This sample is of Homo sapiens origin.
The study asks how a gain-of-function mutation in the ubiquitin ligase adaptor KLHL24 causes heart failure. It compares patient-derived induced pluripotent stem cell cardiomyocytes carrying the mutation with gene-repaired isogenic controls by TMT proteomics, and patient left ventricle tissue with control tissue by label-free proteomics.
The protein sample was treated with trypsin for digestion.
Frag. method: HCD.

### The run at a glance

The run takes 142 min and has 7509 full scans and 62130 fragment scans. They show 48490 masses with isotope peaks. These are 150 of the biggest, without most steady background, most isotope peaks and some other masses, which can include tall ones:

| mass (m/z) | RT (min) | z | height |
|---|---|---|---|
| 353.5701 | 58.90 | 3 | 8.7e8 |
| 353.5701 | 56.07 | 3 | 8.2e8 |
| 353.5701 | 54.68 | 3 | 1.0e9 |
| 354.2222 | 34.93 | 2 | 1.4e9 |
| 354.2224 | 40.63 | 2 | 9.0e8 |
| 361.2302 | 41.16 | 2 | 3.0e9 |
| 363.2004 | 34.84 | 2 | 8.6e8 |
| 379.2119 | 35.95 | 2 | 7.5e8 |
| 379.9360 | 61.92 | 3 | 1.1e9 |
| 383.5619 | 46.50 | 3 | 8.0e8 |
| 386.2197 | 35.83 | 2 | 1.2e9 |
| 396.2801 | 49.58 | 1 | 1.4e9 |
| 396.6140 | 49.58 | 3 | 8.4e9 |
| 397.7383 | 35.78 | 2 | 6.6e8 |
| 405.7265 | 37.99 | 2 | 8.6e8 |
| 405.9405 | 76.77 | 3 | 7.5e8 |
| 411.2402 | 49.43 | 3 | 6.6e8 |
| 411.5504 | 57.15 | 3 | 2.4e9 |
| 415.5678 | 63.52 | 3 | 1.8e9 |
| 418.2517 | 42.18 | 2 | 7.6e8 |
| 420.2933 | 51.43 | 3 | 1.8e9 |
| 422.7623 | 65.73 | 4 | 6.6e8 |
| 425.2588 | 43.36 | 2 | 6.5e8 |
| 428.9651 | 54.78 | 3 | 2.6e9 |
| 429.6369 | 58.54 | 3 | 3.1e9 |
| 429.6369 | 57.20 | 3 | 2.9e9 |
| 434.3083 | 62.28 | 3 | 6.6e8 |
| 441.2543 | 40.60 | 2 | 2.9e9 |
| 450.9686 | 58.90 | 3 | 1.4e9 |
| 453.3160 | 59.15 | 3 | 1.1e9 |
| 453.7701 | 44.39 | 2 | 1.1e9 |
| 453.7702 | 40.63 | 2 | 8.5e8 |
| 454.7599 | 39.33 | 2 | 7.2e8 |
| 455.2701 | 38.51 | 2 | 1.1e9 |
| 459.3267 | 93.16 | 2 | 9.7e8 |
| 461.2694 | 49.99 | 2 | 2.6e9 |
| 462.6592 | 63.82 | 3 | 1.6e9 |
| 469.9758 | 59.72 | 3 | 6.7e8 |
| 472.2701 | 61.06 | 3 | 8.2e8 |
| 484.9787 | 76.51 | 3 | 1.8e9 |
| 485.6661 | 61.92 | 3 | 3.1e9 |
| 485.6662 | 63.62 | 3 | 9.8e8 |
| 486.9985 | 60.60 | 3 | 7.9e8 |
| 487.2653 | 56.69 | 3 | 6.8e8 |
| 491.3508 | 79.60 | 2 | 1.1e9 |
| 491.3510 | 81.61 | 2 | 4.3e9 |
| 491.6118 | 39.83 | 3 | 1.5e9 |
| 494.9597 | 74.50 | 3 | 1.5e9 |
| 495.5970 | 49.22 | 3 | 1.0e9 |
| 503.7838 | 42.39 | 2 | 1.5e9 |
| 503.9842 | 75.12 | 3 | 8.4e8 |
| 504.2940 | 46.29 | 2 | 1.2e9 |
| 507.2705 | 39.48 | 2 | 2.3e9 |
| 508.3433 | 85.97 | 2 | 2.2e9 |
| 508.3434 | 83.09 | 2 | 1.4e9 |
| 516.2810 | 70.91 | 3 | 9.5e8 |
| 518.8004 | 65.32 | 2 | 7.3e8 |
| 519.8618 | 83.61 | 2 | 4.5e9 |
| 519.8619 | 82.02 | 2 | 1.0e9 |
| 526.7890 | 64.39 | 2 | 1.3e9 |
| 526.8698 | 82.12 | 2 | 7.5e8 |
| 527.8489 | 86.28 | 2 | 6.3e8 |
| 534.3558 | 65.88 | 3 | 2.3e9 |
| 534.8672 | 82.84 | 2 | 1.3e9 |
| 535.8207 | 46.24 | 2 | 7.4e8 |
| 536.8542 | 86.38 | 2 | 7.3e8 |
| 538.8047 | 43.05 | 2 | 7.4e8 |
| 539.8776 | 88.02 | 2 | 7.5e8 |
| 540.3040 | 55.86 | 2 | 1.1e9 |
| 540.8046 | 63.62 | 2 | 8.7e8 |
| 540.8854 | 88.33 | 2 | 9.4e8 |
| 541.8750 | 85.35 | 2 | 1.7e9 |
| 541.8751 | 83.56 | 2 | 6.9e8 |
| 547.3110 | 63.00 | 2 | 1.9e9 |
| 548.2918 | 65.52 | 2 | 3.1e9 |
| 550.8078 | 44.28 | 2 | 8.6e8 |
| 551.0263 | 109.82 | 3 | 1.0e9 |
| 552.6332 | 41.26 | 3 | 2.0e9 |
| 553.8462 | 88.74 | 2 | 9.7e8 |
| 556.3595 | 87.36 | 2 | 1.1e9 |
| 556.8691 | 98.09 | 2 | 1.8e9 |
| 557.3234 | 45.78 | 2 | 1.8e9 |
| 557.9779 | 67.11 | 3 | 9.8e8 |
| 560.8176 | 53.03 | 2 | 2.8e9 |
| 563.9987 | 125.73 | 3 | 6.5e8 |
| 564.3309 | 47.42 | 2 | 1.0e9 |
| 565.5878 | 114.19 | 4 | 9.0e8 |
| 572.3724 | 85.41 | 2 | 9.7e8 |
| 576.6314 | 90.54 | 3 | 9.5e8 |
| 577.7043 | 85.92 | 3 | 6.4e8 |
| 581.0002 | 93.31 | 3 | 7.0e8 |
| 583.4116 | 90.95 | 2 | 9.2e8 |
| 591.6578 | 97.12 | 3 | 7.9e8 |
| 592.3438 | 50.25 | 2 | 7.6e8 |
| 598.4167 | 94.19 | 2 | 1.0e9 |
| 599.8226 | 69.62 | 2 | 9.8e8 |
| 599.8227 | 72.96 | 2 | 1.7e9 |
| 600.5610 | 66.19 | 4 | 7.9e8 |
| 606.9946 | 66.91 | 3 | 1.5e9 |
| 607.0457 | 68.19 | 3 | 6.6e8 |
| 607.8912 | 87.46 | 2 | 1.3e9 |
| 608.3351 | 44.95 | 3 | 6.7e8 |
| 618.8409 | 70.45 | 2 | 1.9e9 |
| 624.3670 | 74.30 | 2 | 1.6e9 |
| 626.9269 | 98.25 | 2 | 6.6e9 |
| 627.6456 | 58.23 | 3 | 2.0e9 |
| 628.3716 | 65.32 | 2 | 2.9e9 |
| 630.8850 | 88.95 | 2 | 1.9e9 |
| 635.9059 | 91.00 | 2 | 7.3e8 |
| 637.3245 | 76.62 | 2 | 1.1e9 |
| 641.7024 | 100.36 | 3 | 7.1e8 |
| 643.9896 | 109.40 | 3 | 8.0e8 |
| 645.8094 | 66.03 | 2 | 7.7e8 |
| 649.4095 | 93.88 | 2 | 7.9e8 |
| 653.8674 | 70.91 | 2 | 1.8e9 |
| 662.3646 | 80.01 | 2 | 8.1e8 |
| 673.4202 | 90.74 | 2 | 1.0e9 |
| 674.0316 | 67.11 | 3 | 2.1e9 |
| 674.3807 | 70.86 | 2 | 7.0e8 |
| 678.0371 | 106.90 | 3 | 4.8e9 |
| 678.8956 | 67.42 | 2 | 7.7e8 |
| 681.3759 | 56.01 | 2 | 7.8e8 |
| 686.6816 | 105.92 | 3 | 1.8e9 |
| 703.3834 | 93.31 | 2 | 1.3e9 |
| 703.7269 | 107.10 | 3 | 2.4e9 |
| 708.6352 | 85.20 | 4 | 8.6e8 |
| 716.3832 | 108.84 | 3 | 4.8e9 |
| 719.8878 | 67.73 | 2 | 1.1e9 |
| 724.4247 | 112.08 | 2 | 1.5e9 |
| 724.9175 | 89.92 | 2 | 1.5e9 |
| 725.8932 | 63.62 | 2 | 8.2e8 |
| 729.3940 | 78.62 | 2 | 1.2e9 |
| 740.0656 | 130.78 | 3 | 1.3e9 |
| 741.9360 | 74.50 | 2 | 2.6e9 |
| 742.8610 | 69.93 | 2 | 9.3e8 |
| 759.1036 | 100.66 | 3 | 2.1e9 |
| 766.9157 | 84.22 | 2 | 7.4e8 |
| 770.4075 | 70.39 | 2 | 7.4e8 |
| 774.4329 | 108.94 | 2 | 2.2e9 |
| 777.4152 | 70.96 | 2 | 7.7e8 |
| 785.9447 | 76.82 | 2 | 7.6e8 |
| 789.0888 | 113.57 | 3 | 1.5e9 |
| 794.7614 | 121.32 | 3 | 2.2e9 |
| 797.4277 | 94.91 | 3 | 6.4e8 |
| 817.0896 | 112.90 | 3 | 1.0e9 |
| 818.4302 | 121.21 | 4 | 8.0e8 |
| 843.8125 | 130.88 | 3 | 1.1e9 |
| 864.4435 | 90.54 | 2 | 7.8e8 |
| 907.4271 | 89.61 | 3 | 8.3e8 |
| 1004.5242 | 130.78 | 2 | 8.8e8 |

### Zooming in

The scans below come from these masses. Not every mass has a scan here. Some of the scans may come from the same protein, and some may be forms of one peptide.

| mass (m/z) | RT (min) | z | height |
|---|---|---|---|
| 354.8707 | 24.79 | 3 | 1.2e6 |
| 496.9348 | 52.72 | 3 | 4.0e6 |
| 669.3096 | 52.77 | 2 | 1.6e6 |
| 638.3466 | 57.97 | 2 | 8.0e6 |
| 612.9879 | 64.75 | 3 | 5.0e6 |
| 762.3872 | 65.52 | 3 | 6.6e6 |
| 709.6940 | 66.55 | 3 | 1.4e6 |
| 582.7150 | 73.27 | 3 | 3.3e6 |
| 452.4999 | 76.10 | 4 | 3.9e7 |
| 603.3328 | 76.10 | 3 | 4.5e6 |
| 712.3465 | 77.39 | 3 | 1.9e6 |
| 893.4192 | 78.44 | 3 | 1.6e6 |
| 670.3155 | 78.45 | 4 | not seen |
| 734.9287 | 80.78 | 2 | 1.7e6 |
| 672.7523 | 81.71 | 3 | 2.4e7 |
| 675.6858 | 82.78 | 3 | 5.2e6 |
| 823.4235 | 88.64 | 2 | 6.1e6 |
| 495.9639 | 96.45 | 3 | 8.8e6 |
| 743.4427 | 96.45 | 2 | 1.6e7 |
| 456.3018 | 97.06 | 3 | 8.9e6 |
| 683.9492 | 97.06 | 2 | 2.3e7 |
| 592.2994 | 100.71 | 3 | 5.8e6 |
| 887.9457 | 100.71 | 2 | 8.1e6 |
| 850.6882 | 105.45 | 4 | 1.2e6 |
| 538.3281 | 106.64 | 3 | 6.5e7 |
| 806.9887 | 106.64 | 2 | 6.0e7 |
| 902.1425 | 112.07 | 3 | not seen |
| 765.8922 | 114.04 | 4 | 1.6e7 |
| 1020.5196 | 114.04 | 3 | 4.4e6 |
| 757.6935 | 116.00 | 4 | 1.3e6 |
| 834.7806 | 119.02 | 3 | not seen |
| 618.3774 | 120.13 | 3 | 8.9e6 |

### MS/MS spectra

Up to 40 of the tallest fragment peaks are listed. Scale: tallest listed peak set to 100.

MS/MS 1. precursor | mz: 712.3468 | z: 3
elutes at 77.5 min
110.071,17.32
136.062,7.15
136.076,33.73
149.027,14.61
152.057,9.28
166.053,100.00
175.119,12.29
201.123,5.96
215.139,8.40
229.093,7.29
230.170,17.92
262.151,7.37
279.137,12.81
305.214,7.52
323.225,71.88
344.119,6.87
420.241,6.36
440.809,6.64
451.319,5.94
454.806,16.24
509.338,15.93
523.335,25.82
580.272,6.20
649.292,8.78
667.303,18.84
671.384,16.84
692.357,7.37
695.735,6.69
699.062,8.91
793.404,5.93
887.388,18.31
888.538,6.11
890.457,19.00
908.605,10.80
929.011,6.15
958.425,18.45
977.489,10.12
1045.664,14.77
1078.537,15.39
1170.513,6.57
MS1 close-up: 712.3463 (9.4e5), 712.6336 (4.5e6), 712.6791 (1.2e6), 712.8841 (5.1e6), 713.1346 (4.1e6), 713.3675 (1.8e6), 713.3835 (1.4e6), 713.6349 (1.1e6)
Explained peaks:
- 175.119: y1
- 262.151: y2
- 692.357: y6
- 793.404: y7
- 890.457: y8
- 977.489: y9
- 1078.537: y10
- 420.241: b1
- 580.272: b2
- 667.303: b3
- 887.388: b5
- 958.425: b6
- 649.292: b3-18
- 136.076: imm(Y)
- 305.214: whole tag
Ranking:
1. [TMTpro]-DC[Carbamidomethyl]SYGAVTSPTSTLESR [0.99]
Source protein: Protein TANC2 (TANC2, Q9HCD6)

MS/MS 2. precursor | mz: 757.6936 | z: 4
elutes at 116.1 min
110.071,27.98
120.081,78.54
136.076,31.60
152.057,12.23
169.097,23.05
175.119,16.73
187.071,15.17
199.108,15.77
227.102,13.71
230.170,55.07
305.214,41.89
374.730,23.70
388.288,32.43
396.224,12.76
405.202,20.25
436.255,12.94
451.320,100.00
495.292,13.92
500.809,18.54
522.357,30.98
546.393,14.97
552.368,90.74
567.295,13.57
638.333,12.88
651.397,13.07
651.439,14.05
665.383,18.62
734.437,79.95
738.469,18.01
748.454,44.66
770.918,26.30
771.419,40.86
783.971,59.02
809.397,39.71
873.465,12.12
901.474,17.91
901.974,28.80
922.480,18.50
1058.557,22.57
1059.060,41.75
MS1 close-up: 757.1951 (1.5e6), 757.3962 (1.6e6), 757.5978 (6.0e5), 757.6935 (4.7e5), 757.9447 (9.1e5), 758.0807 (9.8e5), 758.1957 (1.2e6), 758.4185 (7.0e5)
Explained peaks:
- 451.320: y1
- 552.368: y2
- 651.439: y3
- 738.469: y4
- 436.255: b1
- 567.295: b2
- 638.333: b3
- 809.397: b5
- 922.480: b6
- 734.437: b8(2+)
- 783.971: b9(2+)
- 396.224: int PAIN
- 495.292: int PAINV
- 305.214: whole tag
Ranking:
1. [TMTpro]-MMANGILK[TMTpro]VPAINVNDSVTK[TMTpro] [0.99]
Source protein: Adenosylhomocysteinase (AHCY, P23526)

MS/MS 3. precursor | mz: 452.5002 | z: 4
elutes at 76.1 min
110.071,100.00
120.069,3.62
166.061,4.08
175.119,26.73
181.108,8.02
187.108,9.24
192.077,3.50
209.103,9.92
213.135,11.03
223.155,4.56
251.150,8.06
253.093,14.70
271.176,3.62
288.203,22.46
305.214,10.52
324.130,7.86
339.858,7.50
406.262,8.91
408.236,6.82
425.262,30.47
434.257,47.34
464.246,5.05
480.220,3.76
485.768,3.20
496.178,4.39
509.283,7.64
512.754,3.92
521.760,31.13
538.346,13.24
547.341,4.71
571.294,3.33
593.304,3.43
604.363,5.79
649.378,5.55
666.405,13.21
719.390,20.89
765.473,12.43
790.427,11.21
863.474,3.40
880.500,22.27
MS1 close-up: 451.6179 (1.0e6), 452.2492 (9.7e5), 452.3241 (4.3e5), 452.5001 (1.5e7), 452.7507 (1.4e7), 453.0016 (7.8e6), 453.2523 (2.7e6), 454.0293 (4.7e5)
Explained peaks:
- 175.119: y1
- 288.203: y2
- 425.262: y3
- 213.135: y3(2+)
- 538.346: y4
- 666.405: y5
- 765.473: y6
- 880.500: y7
- 509.283: y8(2+)
- 339.858: y8(3+)
- 434.257: b1
- 547.341: b2
- 604.363: b3
- 719.390: b4
- 790.427: b5
- 464.246: b6(2+)
- 521.760: b7(2+)
- 571.294: b8(2+)
- 271.176: y2-17
- 408.236: y3-17
- 649.378: y5-17
- 863.474: y7-17
- 593.304: y10-18(2+)
- 512.754: b7-18(2+)
- 406.262: a1
- 181.108: int AH-28
- 209.103: int AH
- 223.155: int IH-28
- 251.150: int IH
- 253.093: int HD
- 324.130: int DAH
- 480.220: int HDVQ
- 110.071: imm(H)
- 305.214: whole tag
Ranking:
1. [TMTpro]-ELGDAHDVQIHLR [0.99]
Source protein: Coiled-coil domain-containing protein 141 (CCDC141, Q6ZP82)

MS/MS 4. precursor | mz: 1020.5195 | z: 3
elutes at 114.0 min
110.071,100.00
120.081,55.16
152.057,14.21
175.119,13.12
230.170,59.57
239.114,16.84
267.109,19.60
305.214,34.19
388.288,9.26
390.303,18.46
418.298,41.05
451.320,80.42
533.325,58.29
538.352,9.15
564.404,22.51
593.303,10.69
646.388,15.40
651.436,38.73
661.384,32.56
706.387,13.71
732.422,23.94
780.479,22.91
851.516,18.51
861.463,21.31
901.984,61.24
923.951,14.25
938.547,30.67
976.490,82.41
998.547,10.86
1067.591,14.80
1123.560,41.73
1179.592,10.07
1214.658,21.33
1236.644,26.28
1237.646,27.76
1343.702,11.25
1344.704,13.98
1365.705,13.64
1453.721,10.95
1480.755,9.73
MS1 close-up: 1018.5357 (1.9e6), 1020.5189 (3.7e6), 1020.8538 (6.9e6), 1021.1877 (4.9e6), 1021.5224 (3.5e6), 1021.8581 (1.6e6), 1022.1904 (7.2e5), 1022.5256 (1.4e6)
Explained peaks:
- 451.320: y1
- 564.404: y2
- 651.436: y3
- 780.479: y4
- 851.516: y5
- 938.547: y6
- 1067.591: y7
- 1214.658: y8
- 1343.702: y9
- 1480.755: y10
- 418.298: b1
- 533.325: b2
- 661.384: b3
- 732.422: b4
- 861.463: b5
- 976.490: b6
- 1123.560: b7
- 1236.644: b8
- 390.303: a1
- 239.114: int TH
- 267.109: int HE
- 110.071: imm(H)
- 120.081: imm(F)
- 305.214: whole tag
- 1237.646: b8 13C
- 1344.704: y9 13C
Ranking:
1. [TMTpro]-IDQAEDFLQNTHEFESAESLK[TMTpro] [0.99]
Source protein: Coiled-coil domain-containing protein 141 (CCDC141, Q6ZP82)

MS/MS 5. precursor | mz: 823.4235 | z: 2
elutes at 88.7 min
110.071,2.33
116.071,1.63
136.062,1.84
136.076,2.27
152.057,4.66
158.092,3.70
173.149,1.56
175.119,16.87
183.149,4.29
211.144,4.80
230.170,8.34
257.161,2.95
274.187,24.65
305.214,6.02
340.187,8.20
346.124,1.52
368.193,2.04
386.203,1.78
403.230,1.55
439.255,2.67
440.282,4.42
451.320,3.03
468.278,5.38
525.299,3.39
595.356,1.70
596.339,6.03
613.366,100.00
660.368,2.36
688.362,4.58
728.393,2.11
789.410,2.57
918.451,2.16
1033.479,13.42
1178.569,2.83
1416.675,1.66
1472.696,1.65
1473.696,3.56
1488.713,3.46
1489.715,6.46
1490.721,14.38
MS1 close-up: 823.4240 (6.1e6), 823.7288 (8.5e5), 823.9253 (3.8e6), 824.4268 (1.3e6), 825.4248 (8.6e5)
Explained peaks:
- 175.119: y1
- 274.187: y2
- 403.230: y3
- 613.366: y5
- 728.393: y6
- 1178.569: y10
- 468.278: b1
- 525.299: b2
- 688.362: b3
- 789.410: b4
- 918.451: b5
- 1033.479: b6
- 158.092: y1-17
- 257.161: y2-17
- 386.203: y3-17
- 595.356: y5-18
- 596.339: y5-17
- 440.282: a1
- 660.368: a3
- 183.149: int PL-28
- 211.144: int PL
- 340.187: int PLE
- 346.124: int TED
- 439.255: int PLEV
- 136.076: imm(Y)
- 305.214: whole tag
Ranking:
1. [TMTpro]-YGYTEDPLEVR [0.99]
Source protein: Zinc finger protein 638 (ZNF638, Q14966)

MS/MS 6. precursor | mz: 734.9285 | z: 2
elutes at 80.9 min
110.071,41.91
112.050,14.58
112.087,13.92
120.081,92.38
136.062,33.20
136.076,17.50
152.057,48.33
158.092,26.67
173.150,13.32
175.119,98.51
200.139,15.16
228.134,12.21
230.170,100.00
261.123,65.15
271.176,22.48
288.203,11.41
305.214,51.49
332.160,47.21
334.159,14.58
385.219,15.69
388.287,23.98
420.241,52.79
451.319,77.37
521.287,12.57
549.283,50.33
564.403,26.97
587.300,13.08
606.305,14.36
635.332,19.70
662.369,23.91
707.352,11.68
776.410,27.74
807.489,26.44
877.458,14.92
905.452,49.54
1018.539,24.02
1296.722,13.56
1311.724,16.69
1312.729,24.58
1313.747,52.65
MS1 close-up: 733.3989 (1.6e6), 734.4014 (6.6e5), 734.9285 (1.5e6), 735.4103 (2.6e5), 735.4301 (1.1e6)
Explained peaks:
- 451.319: y1
- 564.403: y2
- 807.489: y4
- 420.241: b1
- 549.283: b2
- 662.369: b3
- 776.410: b4
- 905.452: b5
- 1018.539: b6
- 521.287: a2
- 877.458: a5
- 305.214: whole tag
Ranking:
1. [TMTpro]-DEINELK[TMTpro] [0.98]
Source protein: Coiled-coil domain-containing protein 141 (CCDC141, Q6ZP82)

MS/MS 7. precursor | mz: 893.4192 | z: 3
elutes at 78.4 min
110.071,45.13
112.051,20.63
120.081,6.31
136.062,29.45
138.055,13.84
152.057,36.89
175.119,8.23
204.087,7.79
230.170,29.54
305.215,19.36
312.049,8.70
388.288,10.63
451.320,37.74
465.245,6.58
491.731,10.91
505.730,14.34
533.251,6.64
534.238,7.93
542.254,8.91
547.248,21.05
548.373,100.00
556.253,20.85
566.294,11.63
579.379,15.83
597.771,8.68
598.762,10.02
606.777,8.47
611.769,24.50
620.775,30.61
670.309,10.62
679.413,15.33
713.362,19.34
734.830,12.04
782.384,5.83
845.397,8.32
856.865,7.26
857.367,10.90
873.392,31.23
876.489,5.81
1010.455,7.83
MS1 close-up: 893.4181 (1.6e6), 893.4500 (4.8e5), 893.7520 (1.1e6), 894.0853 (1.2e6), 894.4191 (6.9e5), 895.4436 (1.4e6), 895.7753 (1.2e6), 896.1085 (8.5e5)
Explained peaks:
- 451.320: y1
- 548.373: y2
- 679.413: y3
- 465.245: b1
- 566.294: b2
- 713.362: b3
- 873.392: b4
- 1010.455: b5
- 505.730: b5(2+)
- 556.253: b6(2+)
- 620.775: b7(2+)
- 670.309: b8(2+)
- 734.830: b9(2+)
- 856.865: b11(2+)
- 547.248: b6-18(2+)
- 611.769: b7-18(2+)
- 845.397: a4
- 110.071: imm(H)
- 120.081: imm(F)
- 305.215: whole tag
- 857.367: b11(2+) 13C
Ranking:
1. [TMTpro]-C[Carbamidomethyl]TFC[Carbamidomethyl]HTEVEEDESAMPK[TMTpro] [0.99]
Source protein: General transcription factor IIE subunit 1 (GTF2E1, P29083)

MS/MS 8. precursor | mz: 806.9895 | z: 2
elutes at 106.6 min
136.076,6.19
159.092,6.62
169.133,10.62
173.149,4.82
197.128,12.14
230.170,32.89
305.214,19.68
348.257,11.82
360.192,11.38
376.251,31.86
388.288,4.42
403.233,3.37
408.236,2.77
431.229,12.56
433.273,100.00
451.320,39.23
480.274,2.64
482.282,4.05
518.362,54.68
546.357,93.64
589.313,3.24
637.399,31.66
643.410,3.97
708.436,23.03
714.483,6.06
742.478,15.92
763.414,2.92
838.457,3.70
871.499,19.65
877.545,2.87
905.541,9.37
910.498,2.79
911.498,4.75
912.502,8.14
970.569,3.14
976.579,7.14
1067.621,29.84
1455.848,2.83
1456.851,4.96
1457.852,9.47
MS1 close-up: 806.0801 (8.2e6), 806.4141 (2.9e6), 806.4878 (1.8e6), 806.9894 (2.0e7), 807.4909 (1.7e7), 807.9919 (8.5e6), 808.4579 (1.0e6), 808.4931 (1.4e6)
Explained peaks:
- 451.320: y1
- 637.399: y2
- 708.436: y3
- 871.499: y4
- 970.569: y5
- 1067.621: y6
- 376.251: b1
- 433.273: b2
- 546.357: b3
- 643.410: b4
- 742.478: b5
- 905.541: b6
- 976.579: b7
- 348.257: a1
- 518.362: a3
- 714.483: a5
- 877.545: a6
- 169.133: int PV-28
- 197.128: int PV
- 360.192: int PVY
- 431.229: int PVYA
- 136.076: imm(Y)
- 159.092: imm(W)
- 305.214: whole tag
Ranking:
1. [TMTpro]-AGIPVYAWK[TMTpro] [0.99]
Source protein: Adenosylhomocysteinase (AHCY, P23526)

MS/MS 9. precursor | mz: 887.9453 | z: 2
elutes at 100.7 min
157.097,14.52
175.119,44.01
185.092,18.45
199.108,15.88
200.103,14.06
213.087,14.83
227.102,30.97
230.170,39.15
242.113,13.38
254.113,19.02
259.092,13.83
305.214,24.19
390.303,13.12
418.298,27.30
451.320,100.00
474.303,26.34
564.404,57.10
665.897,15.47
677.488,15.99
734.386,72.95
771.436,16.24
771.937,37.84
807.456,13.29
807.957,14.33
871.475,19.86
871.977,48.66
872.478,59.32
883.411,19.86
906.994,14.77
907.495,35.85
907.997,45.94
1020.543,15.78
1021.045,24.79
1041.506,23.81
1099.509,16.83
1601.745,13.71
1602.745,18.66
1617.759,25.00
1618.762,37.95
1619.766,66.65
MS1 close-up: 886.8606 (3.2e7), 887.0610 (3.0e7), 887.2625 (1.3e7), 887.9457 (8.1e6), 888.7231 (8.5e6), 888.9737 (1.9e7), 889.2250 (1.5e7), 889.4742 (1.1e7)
Explained peaks:
- 175.119: y1
- 474.303: y4
- 734.386: y6
- 1099.509: y9
- 418.298: b1
- 1041.506: b6
- 390.303: a1
- 305.214: whole tag
Ranking:
1. [TMTpro]-LEESYDMESVLR [0.90]
Source protein: Serpin B6 (SERPINB6, P35237)

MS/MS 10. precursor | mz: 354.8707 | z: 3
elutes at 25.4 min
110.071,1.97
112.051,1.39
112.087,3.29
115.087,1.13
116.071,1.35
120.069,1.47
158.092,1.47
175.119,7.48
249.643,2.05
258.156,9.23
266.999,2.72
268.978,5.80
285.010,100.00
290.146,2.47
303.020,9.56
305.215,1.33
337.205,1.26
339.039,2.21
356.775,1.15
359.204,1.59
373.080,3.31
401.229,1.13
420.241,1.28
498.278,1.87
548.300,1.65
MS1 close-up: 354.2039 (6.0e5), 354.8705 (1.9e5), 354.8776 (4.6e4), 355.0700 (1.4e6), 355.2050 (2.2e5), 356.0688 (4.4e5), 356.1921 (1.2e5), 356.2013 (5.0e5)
Explained peaks:
- 175.119: y1
- 258.156: y4(2+)
- 548.300: b3
- 401.229: b5(2+)
- 158.092: y1-17
- 498.278: y4-17
- 249.643: y4-17(2+)
- 112.087: imm(R-17)
- 305.215: whole tag
Ranking:
1. [TMTpro]-GDAPRSR [0.55]
2. none of these [0.45]
Source protein: Isoform 2 of Soluble scavenger receptor cysteine-rich domain-containing protein SSC5D (SSC5D, A1L4H1-2), if the peptide is right

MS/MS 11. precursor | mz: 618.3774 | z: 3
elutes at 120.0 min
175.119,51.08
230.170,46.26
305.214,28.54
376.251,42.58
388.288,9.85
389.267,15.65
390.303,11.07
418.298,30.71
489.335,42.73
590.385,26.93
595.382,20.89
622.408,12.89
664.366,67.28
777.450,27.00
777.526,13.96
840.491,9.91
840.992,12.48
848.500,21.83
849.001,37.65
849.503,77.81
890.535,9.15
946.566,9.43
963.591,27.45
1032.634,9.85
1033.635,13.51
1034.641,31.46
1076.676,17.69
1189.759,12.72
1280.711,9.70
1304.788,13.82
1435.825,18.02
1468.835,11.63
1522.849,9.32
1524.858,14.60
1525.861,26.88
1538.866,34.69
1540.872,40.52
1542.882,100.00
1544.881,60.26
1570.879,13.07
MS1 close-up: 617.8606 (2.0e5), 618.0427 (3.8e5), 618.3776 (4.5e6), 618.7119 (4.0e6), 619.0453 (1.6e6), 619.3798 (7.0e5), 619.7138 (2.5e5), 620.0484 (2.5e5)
Explained peaks:
- 175.119: y1
- 777.526: y4
- 389.267: y4(2+)
- 963.591: y6
- 1076.676: y7
- 1189.759: y8
- 595.382: y8(2+)
- 1304.788: y9
- 1435.825: y10
- 418.298: b1
- 664.366: b3
- 777.450: b4
- 890.535: b5
- 946.566: y6-17
- 390.303: a1
- 305.214: whole tag
Ranking:
1. [TMTpro]-LMDLLGEGLK[TMTpro]R [0.99]
Source protein: Arginine--tRNA ligase, cytoplasmic (RARS1, P54136)

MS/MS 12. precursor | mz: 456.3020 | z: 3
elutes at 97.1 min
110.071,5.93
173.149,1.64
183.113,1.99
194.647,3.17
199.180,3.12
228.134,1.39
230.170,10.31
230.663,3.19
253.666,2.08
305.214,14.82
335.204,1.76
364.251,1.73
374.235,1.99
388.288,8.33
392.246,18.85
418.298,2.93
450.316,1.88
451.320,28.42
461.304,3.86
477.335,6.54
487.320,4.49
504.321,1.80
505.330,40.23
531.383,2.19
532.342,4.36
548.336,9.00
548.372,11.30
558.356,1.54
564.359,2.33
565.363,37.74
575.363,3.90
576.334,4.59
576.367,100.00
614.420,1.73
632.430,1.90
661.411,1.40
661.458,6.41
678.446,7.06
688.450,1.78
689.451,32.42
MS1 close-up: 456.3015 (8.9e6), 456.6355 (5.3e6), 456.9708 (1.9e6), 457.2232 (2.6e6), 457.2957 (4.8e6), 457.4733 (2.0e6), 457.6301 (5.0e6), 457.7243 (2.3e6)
Explained peaks:
- 451.320: y1
- 565.363: y2
- 678.446: y3
- 392.246: b1
- 505.330: b2
- 576.367: b3
- 689.451: b4
- 548.336: y2-17
- 487.320: b2-18
- 558.356: b3-18
- 364.251: a1
- 477.335: a2
- 548.372: a3
- 661.458: a4
- 228.134: int LN
- 305.214: whole tag
Ranking:
1. [TMTpro]-SLALLNK[TMTpro] [0.99]
Source protein: Coiled-coil domain-containing protein 141 (CCDC141, Q6ZP82)

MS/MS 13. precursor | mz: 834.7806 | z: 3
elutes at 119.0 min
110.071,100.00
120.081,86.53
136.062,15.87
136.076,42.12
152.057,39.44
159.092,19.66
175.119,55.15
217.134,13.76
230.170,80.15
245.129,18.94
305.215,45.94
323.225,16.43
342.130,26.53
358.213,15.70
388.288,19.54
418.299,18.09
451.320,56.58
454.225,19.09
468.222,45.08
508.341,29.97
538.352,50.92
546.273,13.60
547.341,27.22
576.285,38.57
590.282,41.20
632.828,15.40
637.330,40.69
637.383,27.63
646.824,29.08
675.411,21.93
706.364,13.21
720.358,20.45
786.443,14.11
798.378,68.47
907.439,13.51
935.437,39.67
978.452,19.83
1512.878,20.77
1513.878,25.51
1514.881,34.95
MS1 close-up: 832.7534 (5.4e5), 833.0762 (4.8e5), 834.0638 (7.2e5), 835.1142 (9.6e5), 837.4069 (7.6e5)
Explained peaks:
- 451.320: y1
- 538.352: y2
- 675.411: y3
- 798.378: b4
- 935.437: b5
- 468.222: b5(2+)
- 590.282: b7(2+)
- 646.824: b8(2+)
- 720.358: b9(2+)
- 786.443: y4-17
- 907.439: a5
- 217.134: int PF-28
- 245.129: int PF
- 358.213: int PFL
- 110.071: imm(H)
- 120.081: imm(F)
- 305.215: whole tag
Ranking:
1. [TMTpro]-FC[Carbamidomethyl]ADHPFLFFIQHSK[TMTpro] [0.99]
Source protein: Serpin B6 (SERPINB6, P35237)

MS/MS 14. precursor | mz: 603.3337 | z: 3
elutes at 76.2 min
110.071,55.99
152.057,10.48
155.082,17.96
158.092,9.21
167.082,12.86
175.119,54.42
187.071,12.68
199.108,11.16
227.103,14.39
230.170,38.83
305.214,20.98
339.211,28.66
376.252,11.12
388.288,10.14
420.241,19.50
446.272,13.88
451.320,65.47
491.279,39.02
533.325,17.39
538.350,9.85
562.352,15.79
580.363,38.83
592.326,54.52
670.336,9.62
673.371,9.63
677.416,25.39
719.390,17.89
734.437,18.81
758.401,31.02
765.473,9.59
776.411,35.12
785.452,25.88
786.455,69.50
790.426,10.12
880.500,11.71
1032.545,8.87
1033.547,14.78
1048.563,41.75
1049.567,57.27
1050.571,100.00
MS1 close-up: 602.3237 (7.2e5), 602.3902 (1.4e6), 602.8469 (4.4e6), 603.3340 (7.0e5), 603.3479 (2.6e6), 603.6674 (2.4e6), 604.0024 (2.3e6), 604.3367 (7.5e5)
Explained peaks:
- 175.119: y1
- 538.350: y4
- 765.473: y6
- 880.500: y7
- 719.390: b4
- 790.426: b5
- 158.092: y1-17
- 110.071: imm(H)
- 305.214: whole tag
Ranking:
1. [TMTpro]-ELGDAHDVQIHLR selected as M+1 [0.70]
2. none of these [0.30]
Source protein: Coiled-coil domain-containing protein 141 (CCDC141, Q6ZP82), if the peptide is right

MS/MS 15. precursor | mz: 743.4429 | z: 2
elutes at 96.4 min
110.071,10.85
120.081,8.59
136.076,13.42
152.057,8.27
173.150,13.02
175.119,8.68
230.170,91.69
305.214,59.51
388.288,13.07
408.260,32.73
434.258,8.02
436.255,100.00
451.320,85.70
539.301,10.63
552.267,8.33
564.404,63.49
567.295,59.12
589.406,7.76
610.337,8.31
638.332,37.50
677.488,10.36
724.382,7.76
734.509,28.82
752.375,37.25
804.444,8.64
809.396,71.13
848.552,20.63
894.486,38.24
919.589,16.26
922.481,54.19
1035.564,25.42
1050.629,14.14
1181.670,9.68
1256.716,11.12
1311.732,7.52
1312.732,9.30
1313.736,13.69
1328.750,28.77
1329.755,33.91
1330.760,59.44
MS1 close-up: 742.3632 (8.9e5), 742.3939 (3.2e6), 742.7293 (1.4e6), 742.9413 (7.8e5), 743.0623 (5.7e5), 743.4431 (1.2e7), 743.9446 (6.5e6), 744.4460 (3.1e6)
Against scan 2, this peptide measures about 1541.87 Da lighter. The peaks in common include scan 2's b1, b2, b3, b5, b6 and y1.
Explained peaks:
- 451.320: y1
- 564.404: y2
- 677.488: y3
- 734.509: y4
- 848.552: y5
- 919.589: y6
- 1050.629: y7
- 436.255: b1
- 567.295: b2
- 638.332: b3
- 752.375: b4
- 809.396: b5
- 922.481: b6
- 1035.564: b7
- 408.260: a1
- 539.301: a2
- 610.337: a3
- 724.382: a4
- 894.486: a6
- 305.214: whole tag
Ranking:
1. [TMTpro]-MMANGILK[TMTpro] [0.99]
Source protein: Adenosylhomocysteinase (AHCY, P23526)

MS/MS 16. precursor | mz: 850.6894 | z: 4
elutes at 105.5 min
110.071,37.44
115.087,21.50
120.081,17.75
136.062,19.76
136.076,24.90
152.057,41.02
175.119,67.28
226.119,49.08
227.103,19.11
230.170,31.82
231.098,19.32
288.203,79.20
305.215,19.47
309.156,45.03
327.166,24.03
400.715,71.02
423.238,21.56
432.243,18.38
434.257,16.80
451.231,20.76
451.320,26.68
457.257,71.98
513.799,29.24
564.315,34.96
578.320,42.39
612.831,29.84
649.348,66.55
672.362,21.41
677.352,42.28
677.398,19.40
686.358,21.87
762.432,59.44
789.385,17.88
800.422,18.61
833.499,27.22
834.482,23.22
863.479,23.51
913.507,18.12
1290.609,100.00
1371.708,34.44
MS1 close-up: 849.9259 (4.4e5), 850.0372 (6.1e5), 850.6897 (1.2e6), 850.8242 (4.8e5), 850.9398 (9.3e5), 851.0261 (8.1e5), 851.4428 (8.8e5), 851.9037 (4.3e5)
Explained peaks:
- 175.119: y1
- 789.385: y7
- 1290.609: y11
- 672.362: b3
- 800.422: b4
- 400.715: b4(2+)
- 913.507: b5
- 457.257: b5(2+)
- 513.799: b6(2+)
- 578.320: b7(2+)
- 1371.708: b9
- 686.358: b9(2+)
- 612.831: b8-18(2+)
- 677.352: b9-18(2+)
- 226.119: int PQ
- 227.103: int EP
- 231.098: int TE
- 309.156: int PQT-18
- 327.166: int PQT
- 110.071: imm(H)
- 120.081: imm(F)
- 305.215: whole tag
Ranking:
1. [TMTpro]-HTEQLLESEPQTVTLVPEQFSNANIDR [0.90]
Source protein: Poly(ADP-ribose) glycohydrolase (PARG, Q86W56)

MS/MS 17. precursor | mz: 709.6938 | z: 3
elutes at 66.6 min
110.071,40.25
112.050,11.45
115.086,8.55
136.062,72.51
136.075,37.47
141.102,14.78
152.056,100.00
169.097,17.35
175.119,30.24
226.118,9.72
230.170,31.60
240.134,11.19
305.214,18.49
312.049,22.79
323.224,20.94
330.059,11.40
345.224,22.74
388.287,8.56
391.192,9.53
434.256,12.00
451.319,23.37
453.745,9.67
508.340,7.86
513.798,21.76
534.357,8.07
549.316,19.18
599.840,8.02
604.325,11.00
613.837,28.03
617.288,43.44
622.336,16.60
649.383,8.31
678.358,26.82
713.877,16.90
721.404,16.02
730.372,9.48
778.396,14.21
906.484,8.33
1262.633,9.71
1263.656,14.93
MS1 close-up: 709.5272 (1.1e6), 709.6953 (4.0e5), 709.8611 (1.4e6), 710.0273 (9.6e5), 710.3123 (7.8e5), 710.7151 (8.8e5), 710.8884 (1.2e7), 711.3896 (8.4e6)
Explained peaks:
- 451.319: y1
- 434.256: b1
- 622.336: b3
- 721.404: b4
- 906.484: b6
- 534.357: y2-64
- 649.383: y3-64
- 604.325: b3-18
- 136.075: imm(Y)
- 305.214: whole tag
Ranking:
1. [TMTpro]-ESTVQGAYGSEDM[Oxidation]K[TMTpro] selected as M+1 [0.70]
2. none of these [0.30]
Source protein: General transcription factor IIE subunit 1 (GTF2E1, P29083), if the peptide is right

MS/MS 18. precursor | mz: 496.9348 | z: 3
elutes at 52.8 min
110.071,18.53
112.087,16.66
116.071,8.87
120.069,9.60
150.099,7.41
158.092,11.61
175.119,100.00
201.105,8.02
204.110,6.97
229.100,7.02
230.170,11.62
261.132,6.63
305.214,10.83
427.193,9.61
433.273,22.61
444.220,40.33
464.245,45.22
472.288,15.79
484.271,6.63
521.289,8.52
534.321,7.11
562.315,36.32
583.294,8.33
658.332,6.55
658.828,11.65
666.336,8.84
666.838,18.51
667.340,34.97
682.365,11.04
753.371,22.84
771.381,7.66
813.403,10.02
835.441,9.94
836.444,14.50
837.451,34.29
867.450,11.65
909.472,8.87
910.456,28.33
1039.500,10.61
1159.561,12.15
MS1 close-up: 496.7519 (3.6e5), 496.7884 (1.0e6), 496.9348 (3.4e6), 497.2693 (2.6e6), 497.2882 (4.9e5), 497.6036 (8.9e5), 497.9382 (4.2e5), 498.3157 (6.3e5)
Explained peaks:
- 175.119: y1
- 444.220: y4
- 464.245: y8(2+)
- 433.273: b1
- 562.315: b2
- 158.092: y1-17
- 427.193: y4-17
- 583.294: y5-17
- 682.365: y6-17
- 813.403: y7-17
- 909.472: y8-18
- 910.456: y8-17
- 1039.500: y9-17
- 534.321: a2
- 201.105: int PM-28
- 229.100: int PM
- 484.271: int PMVR
- 112.087: imm(R-17)
- 305.214: whole tag
Ranking:
1. [TMTpro]-QEPMVRPGDR [0.90]
Source protein: Disco-interacting protein 2 homolog C (DIP2C, Q9Y2E4)

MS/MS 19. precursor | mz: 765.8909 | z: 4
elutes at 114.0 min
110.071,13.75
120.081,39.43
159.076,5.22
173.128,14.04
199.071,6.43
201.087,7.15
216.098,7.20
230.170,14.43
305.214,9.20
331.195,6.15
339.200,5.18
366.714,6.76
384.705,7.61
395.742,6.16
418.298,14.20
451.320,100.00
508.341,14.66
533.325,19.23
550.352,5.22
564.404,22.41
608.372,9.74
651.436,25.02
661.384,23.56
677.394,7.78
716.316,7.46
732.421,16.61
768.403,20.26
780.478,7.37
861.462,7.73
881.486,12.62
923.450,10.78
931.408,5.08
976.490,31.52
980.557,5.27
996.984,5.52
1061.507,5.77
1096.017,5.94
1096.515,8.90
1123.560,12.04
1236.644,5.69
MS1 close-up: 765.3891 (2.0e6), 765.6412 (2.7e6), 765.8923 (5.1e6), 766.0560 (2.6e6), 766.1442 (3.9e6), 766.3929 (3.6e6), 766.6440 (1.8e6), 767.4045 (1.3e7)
Explained peaks:
- 451.320: y1
- 564.404: y2
- 651.436: y3
- 780.478: y4
- 418.298: b1
- 533.325: b2
- 661.384: b3
- 732.421: b4
- 861.462: b5
- 976.490: b6
- 1123.560: b7
- 1236.644: b8
- 923.450: b13(2+)
- 996.984: b14(2+)
- 1061.507: b15(2+)
- 1096.017: b16-18(2+)
- 1096.515: b16-17(2+)
- 159.076: int SA
- 201.087: int AE
- 216.098: int NT
- 110.071: imm(H)
- 120.081: imm(F)
- 305.214: whole tag
Ranking:
1. [TMTpro]-IDQAEDFLQNTHEFESAESLK[TMTpro] selected as M+1 [0.99]
Source protein: Coiled-coil domain-containing protein 141 (CCDC141, Q6ZP82)

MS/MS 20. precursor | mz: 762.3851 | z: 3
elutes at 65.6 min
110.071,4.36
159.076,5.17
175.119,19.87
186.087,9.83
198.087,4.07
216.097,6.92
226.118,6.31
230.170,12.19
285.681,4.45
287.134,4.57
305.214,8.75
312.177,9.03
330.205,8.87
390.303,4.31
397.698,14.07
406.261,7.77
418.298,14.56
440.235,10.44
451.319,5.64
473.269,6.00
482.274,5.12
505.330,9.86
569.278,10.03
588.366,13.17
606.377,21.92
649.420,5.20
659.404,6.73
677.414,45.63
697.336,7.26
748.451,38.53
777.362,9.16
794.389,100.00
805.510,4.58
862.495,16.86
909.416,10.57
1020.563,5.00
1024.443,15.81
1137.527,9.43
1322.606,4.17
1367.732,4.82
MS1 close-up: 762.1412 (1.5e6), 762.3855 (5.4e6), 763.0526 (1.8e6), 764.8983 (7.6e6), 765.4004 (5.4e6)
Explained peaks:
- 175.119: y1
- 312.177: y2
- 440.235: y3
- 569.278: y4
- 697.336: y5
- 794.389: y6
- 397.698: y6(2+)
- 909.416: y7
- 1024.443: y8
- 1137.527: y9
- 1322.606: y11
- 418.298: b1
- 505.330: b2
- 606.377: b3
- 677.414: b4
- 748.451: b5
- 862.495: b6
- 1020.563: b8
- 777.362: y6-17
- 588.366: b3-18
- 659.404: b4-18
- 390.303: a1
- 649.420: a4
- 159.076: int TG
- 186.087: int AN
- 198.087: int NT-18
- 216.097: int NT
- 226.118: int PQ
- 287.134: int ANT
- 110.071: imm(H)
- 305.214: whole tag
Ranking:
1. [TMTpro]-LSTAANTGQIDDPQEQHR [0.99]
Source protein: Solute carrier family 41 member 3 (SLC41A3, Q96GZ6)

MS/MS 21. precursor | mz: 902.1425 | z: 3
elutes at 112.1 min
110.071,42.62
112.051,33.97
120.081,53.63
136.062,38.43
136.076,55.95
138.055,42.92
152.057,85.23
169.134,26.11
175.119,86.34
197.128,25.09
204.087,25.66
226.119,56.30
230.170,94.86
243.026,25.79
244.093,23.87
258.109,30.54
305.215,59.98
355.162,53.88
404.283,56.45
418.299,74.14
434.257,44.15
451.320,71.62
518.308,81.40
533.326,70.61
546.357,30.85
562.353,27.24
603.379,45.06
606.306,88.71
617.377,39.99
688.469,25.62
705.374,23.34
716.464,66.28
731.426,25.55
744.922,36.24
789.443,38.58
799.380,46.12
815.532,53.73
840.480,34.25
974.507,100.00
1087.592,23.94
Explained peaks:
- 175.119: y1
- 518.308: y4
- 617.377: y5
- 404.283: b1
- 533.326: b2
- 731.426: b4
- 974.507: b6
- 1087.592: b7
- 120.081: imm(F)
- 305.215: whole tag
Ranking:
1. [TMTpro]-VEPTQDISISDQLGGQDVPVFR [0.90]
Source protein: Major facilitator superfamily domain-containing protein 12 (MFSD12, Q6NUT3)

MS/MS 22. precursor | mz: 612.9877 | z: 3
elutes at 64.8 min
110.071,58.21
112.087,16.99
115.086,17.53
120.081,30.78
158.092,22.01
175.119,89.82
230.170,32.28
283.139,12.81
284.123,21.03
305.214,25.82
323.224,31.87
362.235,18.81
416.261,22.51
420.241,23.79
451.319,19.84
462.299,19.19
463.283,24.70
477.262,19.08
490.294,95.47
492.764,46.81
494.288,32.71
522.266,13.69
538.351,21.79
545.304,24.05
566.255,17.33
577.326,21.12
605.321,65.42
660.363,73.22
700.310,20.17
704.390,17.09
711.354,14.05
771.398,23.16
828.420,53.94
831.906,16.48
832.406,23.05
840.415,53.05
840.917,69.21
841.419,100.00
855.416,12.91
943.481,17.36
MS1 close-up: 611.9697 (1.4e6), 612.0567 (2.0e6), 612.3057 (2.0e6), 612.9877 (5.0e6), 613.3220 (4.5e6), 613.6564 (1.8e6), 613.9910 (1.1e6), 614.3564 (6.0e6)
Explained peaks:
- 175.119: y1
- 416.261: y3
- 545.304: y4
- 771.398: y6
- 828.420: y7
- 492.764: y8(2+)
- 463.283: b2
- 711.354: b10(2+)
- 158.092: y1-17
- 284.123: int GPE
- 112.087: imm(R-17)
- 120.081: imm(F)
- 305.214: whole tag
Ranking:
1. [TMTpro]-ASFQDRGPEEQLR [0.99]
Source protein: Protein N-terminal asparagine amidohydrolase (NTAN1, Q96AB6)

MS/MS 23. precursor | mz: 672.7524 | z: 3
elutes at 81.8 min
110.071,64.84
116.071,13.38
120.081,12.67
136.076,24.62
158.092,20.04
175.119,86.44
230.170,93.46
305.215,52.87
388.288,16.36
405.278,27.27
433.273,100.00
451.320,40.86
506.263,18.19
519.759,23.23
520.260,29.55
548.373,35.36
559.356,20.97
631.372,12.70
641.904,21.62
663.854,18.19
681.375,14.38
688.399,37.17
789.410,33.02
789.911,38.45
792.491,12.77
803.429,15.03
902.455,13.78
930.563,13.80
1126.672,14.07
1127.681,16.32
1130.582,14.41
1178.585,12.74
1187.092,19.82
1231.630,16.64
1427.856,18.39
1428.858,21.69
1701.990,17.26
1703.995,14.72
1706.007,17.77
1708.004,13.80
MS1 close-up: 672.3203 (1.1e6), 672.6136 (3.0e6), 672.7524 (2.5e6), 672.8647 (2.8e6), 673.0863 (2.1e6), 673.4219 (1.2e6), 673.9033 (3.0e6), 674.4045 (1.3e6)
Explained peaks:
- 451.320: y1
- 792.491: y8(2+)
- 433.273: b1
- 631.372: b3
- 405.278: a1
- 120.081: imm(F)
- 305.215: whole tag
Ranking:
1. [TMTpro]-QPTIFQNK[TMTpro]K[TMTpro] [0.90]
Source protein: Small ribosomal subunit protein uS17 (RPS11, P62280)

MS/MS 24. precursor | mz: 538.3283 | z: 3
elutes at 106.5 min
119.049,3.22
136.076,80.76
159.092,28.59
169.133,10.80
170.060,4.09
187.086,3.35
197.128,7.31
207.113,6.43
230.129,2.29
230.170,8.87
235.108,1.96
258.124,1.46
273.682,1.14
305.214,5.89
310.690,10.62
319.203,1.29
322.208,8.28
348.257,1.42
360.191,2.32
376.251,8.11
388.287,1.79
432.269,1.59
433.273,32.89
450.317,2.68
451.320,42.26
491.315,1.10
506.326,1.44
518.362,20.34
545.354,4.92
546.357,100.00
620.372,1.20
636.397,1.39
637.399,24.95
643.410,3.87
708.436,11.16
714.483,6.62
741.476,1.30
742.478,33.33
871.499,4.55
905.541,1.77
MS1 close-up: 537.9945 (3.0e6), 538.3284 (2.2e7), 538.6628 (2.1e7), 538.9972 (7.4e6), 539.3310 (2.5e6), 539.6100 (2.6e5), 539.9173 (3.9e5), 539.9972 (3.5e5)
Same neutral mass as scan 8, in a different charge state and at about the same time. The peaks in common include that scan's b3, b4, b5, b6, y1, y2, y3 and y4.
Explained peaks:
- 451.320: y1
- 637.399: y2
- 319.203: y2(2+)
- 708.436: y3
- 871.499: y4
- 376.251: b1
- 433.273: b2
- 546.357: b3
- 643.410: b4
- 742.478: b5
- 905.541: b6
- 620.372: y2-17
- 310.690: y2-17(2+)
- 348.257: a1
- 518.362: a3
- 714.483: a5
- 169.133: int PV-28
- 197.128: int PV
- 207.113: int YA-28
- 230.129: int AW-28
- 235.108: int YA
- 258.124: int AW
- 360.191: int PVY
- 136.076: imm(Y)
- 159.092: imm(W)
- 305.214: whole tag
Ranking:
1. [TMTpro]-AGIPVYAWK[TMTpro] [0.99]
Source protein: Adenosylhomocysteinase (AHCY, P23526)

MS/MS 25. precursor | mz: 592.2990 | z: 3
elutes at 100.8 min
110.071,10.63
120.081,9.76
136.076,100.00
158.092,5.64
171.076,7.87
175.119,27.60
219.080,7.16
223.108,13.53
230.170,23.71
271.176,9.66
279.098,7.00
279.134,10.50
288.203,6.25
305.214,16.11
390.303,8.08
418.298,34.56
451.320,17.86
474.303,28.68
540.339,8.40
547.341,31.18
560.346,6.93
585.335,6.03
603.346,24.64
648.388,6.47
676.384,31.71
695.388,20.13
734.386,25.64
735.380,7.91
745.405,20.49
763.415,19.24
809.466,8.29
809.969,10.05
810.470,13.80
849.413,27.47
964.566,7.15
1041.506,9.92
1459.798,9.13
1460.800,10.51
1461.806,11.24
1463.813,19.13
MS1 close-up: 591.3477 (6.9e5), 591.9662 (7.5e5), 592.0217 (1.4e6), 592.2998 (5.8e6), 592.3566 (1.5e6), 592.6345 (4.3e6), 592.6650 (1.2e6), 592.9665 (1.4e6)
Same neutral mass as scan 9, in a different charge state and at about the same time. Shared peaks include that scan's b1, b6, y1, y4 and y6.
Explained peaks:
- 175.119: y1
- 288.203: y2
- 474.303: y4
- 603.346: y5
- 734.386: y6
- 849.413: y7
- 418.298: b1
- 547.341: b2
- 676.384: b3
- 763.415: b4
- 1041.506: b6
- 158.092: y1-17
- 271.176: y2-17
- 585.335: y5-18
- 745.405: b4-18
- 390.303: a1
- 648.388: a3
- 279.098: int YD
- 136.076: imm(Y)
- 305.214: whole tag
Ranking:
1. [TMTpro]-LEESYDMESVLR [0.99]
Source protein: Serpin B6 (SERPINB6, P35237)

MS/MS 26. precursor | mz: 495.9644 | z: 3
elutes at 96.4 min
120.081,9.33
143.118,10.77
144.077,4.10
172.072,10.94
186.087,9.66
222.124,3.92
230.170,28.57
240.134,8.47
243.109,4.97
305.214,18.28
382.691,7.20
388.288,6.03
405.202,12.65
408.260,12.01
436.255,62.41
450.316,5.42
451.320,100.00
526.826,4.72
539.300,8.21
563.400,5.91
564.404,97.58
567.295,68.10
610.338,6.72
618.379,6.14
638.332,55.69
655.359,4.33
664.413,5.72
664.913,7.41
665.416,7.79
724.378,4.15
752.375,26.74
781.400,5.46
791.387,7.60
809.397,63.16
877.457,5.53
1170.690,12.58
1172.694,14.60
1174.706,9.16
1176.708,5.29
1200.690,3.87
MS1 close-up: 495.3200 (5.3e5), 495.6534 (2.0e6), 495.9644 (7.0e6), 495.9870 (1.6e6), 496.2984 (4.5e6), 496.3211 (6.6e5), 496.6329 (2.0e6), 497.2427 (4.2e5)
The same neutral mass as scan 15, at another charge and at about the same time. Shared peaks include scan 15's b1, b2, b3, b4, b5, y1 and y2.
Explained peaks:
- 451.320: y1
- 564.404: y2
- 436.255: b1
- 567.295: b2
- 638.332: b3
- 752.375: b4
- 809.397: b5
- 791.387: b5-18
- 408.260: a1
- 539.300: a2
- 610.338: a3
- 724.378: a4
- 781.400: a5
- 144.077: int NG-28
- 172.072: int NG
- 186.087: int AN
- 243.109: int ANG
- 305.214: whole tag
Ranking:
1. [TMTpro]-MMANGILK[TMTpro] [0.99]
Source protein: Adenosylhomocysteinase (AHCY, P23526)

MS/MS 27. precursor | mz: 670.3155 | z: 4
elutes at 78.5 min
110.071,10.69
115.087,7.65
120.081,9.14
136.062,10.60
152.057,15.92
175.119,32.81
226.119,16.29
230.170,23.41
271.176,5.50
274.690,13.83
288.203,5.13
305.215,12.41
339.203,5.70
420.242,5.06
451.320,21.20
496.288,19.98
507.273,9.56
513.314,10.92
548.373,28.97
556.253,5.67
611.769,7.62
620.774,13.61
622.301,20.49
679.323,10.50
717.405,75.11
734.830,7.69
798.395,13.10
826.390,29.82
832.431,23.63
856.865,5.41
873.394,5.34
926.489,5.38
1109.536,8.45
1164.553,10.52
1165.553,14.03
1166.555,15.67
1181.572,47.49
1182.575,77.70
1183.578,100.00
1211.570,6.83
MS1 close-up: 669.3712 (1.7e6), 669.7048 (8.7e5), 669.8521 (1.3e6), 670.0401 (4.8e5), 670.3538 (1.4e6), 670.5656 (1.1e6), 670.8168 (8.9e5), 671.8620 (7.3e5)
Same neutral mass as scan 7, in a different charge state and at about the same time. Recurring here: scan 7's b4, b6(2+), b7(2+), b9(2+), b11(2+), y1 and y2.
Explained peaks:
- 451.320: y1
- 548.373: y2
- 274.690: y2(2+)
- 873.394: b4
- 556.253: b6(2+)
- 620.774: b7(2+)
- 734.830: b9(2+)
- 856.865: b11(2+)
- 826.390: y12-17(2+)
- 611.769: b7-18(2+)
- 110.071: imm(H)
- 120.081: imm(F)
- 305.215: whole tag
Ranking:
1. [TMTpro]-C[Carbamidomethyl]TFC[Carbamidomethyl]HTEVEEDESAMPK[TMTpro] [0.90]
Source protein: General transcription factor IIE subunit 1 (GTF2E1, P29083)

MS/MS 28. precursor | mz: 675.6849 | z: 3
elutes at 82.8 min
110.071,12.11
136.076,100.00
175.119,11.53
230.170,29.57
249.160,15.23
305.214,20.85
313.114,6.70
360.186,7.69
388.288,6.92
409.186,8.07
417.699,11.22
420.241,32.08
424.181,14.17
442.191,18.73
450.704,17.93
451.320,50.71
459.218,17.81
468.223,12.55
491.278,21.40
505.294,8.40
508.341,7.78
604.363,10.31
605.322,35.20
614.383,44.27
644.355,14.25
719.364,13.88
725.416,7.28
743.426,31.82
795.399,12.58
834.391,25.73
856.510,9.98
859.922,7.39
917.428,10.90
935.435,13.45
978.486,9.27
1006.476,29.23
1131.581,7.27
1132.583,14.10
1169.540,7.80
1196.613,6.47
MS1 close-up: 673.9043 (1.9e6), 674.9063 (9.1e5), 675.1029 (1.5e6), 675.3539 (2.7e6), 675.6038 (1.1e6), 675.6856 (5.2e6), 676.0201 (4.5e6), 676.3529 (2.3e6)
Explained peaks:
- 451.320: y1
- 614.383: y2
- 743.426: y3
- 856.510: y4
- 420.241: b1
- 491.278: b2
- 605.322: b3
- 719.364: b4
- 834.391: b5
- 935.435: b6
- 1006.476: b7
- 1169.540: b8
- 725.416: y3-18
- 917.428: b6-18
- 978.486: a7
- 136.076: imm(Y)
- 305.214: whole tag
Ranking:
1. [TMTpro]-DANNDTAYIEYK[TMTpro] [0.99]
Source protein: Disco-interacting protein 2 homolog C (DIP2C, Q9Y2E4)

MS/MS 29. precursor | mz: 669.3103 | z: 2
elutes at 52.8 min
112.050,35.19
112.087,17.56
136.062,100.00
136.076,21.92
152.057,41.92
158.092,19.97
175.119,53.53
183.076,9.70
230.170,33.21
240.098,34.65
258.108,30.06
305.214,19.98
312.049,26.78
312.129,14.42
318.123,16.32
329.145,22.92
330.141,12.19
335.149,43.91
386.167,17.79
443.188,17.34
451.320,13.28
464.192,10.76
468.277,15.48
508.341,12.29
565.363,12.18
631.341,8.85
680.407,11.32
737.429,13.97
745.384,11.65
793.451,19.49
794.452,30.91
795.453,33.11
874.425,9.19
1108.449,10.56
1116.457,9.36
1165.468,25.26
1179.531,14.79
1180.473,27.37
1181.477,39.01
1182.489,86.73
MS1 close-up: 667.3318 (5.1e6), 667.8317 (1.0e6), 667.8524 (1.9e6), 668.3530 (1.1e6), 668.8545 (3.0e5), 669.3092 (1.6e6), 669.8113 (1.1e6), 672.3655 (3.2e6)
Explained peaks:
- 175.119: y1
- 335.149: y2
- 464.192: y3
- 468.277: b1
- 631.341: b2
- 745.384: b3
- 874.425: b4
- 158.092: y1-17
- 318.123: y2-17
- 112.087: imm(R-17)
- 136.076: imm(Y)
- 305.214: whole tag
Ranking:
1. [TMTpro]-YYNEEC[Carbamidomethyl]R [0.99]
Source protein: Poly(ADP-ribose) glycohydrolase (PARG, Q86W56)

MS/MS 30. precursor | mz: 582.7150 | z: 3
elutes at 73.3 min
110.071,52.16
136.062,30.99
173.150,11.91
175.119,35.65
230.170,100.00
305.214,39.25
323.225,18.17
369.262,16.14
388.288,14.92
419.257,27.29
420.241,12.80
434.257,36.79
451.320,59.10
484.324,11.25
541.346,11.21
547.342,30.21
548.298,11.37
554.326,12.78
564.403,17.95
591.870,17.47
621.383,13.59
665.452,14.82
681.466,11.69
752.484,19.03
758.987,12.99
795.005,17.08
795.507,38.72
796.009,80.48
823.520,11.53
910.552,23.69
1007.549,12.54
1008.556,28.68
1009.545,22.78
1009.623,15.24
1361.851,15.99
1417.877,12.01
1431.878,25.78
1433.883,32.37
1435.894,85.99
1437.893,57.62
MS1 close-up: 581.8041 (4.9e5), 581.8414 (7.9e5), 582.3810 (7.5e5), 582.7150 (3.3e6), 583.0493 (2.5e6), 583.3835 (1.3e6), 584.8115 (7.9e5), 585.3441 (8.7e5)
Explained peaks:
- 451.320: y1
- 564.403: y2
- 665.452: y3
- 752.484: y4
- 823.520: y5
- 910.552: y6
- 1009.623: y7
- 369.262: b1(2+)
- 541.346: b5(2+)
- 591.870: b6(2+)
- 305.214: whole tag
Ranking:
1. [TMTpro]-K[TMTpro]VSASTLK[TMTpro] [0.99]
Source protein: Zinc finger protein 638 (ZNF638, Q14966)

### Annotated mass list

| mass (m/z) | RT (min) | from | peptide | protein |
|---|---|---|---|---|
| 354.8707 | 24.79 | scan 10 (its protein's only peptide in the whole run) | [TMTpro]-GDAPRSR (uncertain) | SSC5D, if the peptide is right (rests on one peptide) |
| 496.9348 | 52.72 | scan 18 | [TMTpro]-QEPMVRPGDR | DIP2C |
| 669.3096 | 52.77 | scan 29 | [TMTpro]-YYNEEC[Carbamidomethyl]R | PARG |
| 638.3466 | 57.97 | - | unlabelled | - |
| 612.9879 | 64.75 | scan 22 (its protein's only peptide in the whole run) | [TMTpro]-ASFQDRGPEEQLR | NTAN1 (rests on one peptide) |
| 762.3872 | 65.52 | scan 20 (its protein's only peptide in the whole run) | [TMTpro]-LSTAANTGQIDDPQEQHR | SLC41A3 (rests on one peptide) |
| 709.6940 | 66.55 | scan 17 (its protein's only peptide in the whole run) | [TMTpro]-ESTVQGAYGSEDM[Oxidation]K[TMTpro] selected as M+1 (uncertain) | GTF2E1, if the peptide is right (rests on one peptide) |
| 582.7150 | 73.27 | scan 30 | [TMTpro]-K[TMTpro]VSASTLK[TMTpro] | ZNF638 |
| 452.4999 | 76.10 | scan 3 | [TMTpro]-ELGDAHDVQIHLR | CCDC141 |
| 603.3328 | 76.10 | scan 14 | [TMTpro]-ELGDAHDVQIHLR selected as M+1 (uncertain) | CCDC141, if the peptide is right |
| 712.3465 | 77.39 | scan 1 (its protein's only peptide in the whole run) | [TMTpro]-DC[Carbamidomethyl]SYGAVTSPTSTLESR | TANC2 (rests on one peptide) |
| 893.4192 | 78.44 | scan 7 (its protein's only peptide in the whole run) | [TMTpro]-C[Carbamidomethyl]TFC[Carbamidomethyl]HTEVEEDESAMPK[TMTpro] | GTF2E1 (rests on one peptide) |
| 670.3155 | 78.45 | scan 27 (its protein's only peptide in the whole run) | [TMTpro]-C[Carbamidomethyl]TFC[Carbamidomethyl]HTEVEEDESAMPK[TMTpro] | GTF2E1 (rests on one peptide) |
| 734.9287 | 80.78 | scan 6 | [TMTpro]-DEINELK[TMTpro] | CCDC141 |
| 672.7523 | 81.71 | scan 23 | [TMTpro]-QPTIFQNK[TMTpro]K[TMTpro] | RPS11 |
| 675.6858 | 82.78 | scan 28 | [TMTpro]-DANNDTAYIEYK[TMTpro] | DIP2C |
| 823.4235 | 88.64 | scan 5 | [TMTpro]-YGYTEDPLEVR | ZNF638 |
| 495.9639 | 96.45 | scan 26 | [TMTpro]-MMANGILK[TMTpro] | AHCY |
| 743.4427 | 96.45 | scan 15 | [TMTpro]-MMANGILK[TMTpro] | AHCY |
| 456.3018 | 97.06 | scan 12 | [TMTpro]-SLALLNK[TMTpro] | CCDC141 |
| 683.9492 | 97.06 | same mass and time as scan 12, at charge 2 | [TMTpro]-SLALLNK[TMTpro] | CCDC141 |
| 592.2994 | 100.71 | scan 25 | [TMTpro]-LEESYDMESVLR | SERPINB6 |
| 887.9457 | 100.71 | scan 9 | [TMTpro]-LEESYDMESVLR | SERPINB6 |
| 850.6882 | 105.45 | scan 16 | [TMTpro]-HTEQLLESEPQTVTLVPEQFSNANIDR | PARG |
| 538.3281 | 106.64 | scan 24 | [TMTpro]-AGIPVYAWK[TMTpro] | AHCY |
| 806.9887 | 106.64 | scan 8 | [TMTpro]-AGIPVYAWK[TMTpro] | AHCY |
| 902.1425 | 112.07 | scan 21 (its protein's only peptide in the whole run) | [TMTpro]-VEPTQDISISDQLGGQDVPVFR | MFSD12 (rests on one peptide) |
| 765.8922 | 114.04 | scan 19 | [TMTpro]-IDQAEDFLQNTHEFESAESLK[TMTpro] selected as M+1 | CCDC141 |
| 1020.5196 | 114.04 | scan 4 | [TMTpro]-IDQAEDFLQNTHEFESAESLK[TMTpro] | CCDC141 |
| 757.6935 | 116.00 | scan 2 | [TMTpro]-MMANGILK[TMTpro]VPAINVNDSVTK[TMTpro] | AHCY |
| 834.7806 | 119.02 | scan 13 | [TMTpro]-FC[Carbamidomethyl]ADHPFLFFIQHSK[TMTpro] | SERPINB6 |
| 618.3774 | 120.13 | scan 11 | [TMTpro]-LMDLLGEGLK[TMTpro]R | RARS1 |

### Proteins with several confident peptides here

- Scans 2, 8, 15, 24 and 26: 3 peptides of Adenosylhomocysteinase (AHCY, P23526). These scans cover residues 95-103 and 167-186 of its 432 residues.
- Scans 3, 4, 6, 12 and 19: 4 peptides of Coiled-coil domain-containing protein 141 (CCDC141, Q6ZP82). These scans cover residues 144-164, 181-187, 816-828 and 904-910 of its 1530 residues. Scan 14 may belong here too.
- Scans 5 and 30: 2 peptides of Zinc finger protein 638 (ZNF638, Q14966). These scans cover residues 217-227 and 768-775 of its 1978 residues.
- Scans 9, 13 and 25: 2 peptides of Serpin B6 (SERPINB6, P35237). These scans cover residues 276-287 and 349-363 of its 376 residues.
- Scans 16 and 29: 2 peptides of Poly(ADP-ribose) glycohydrolase (PARG, Q86W56). These scans cover residues 163-189 and 935-941 of its 976 residues.
- Scans 18 and 28: 2 peptides of Disco-interacting protein 2 homolog C (DIP2C, Q9Y2E4). These scans cover residues 374-383 and 489-500 of its 1556 residues.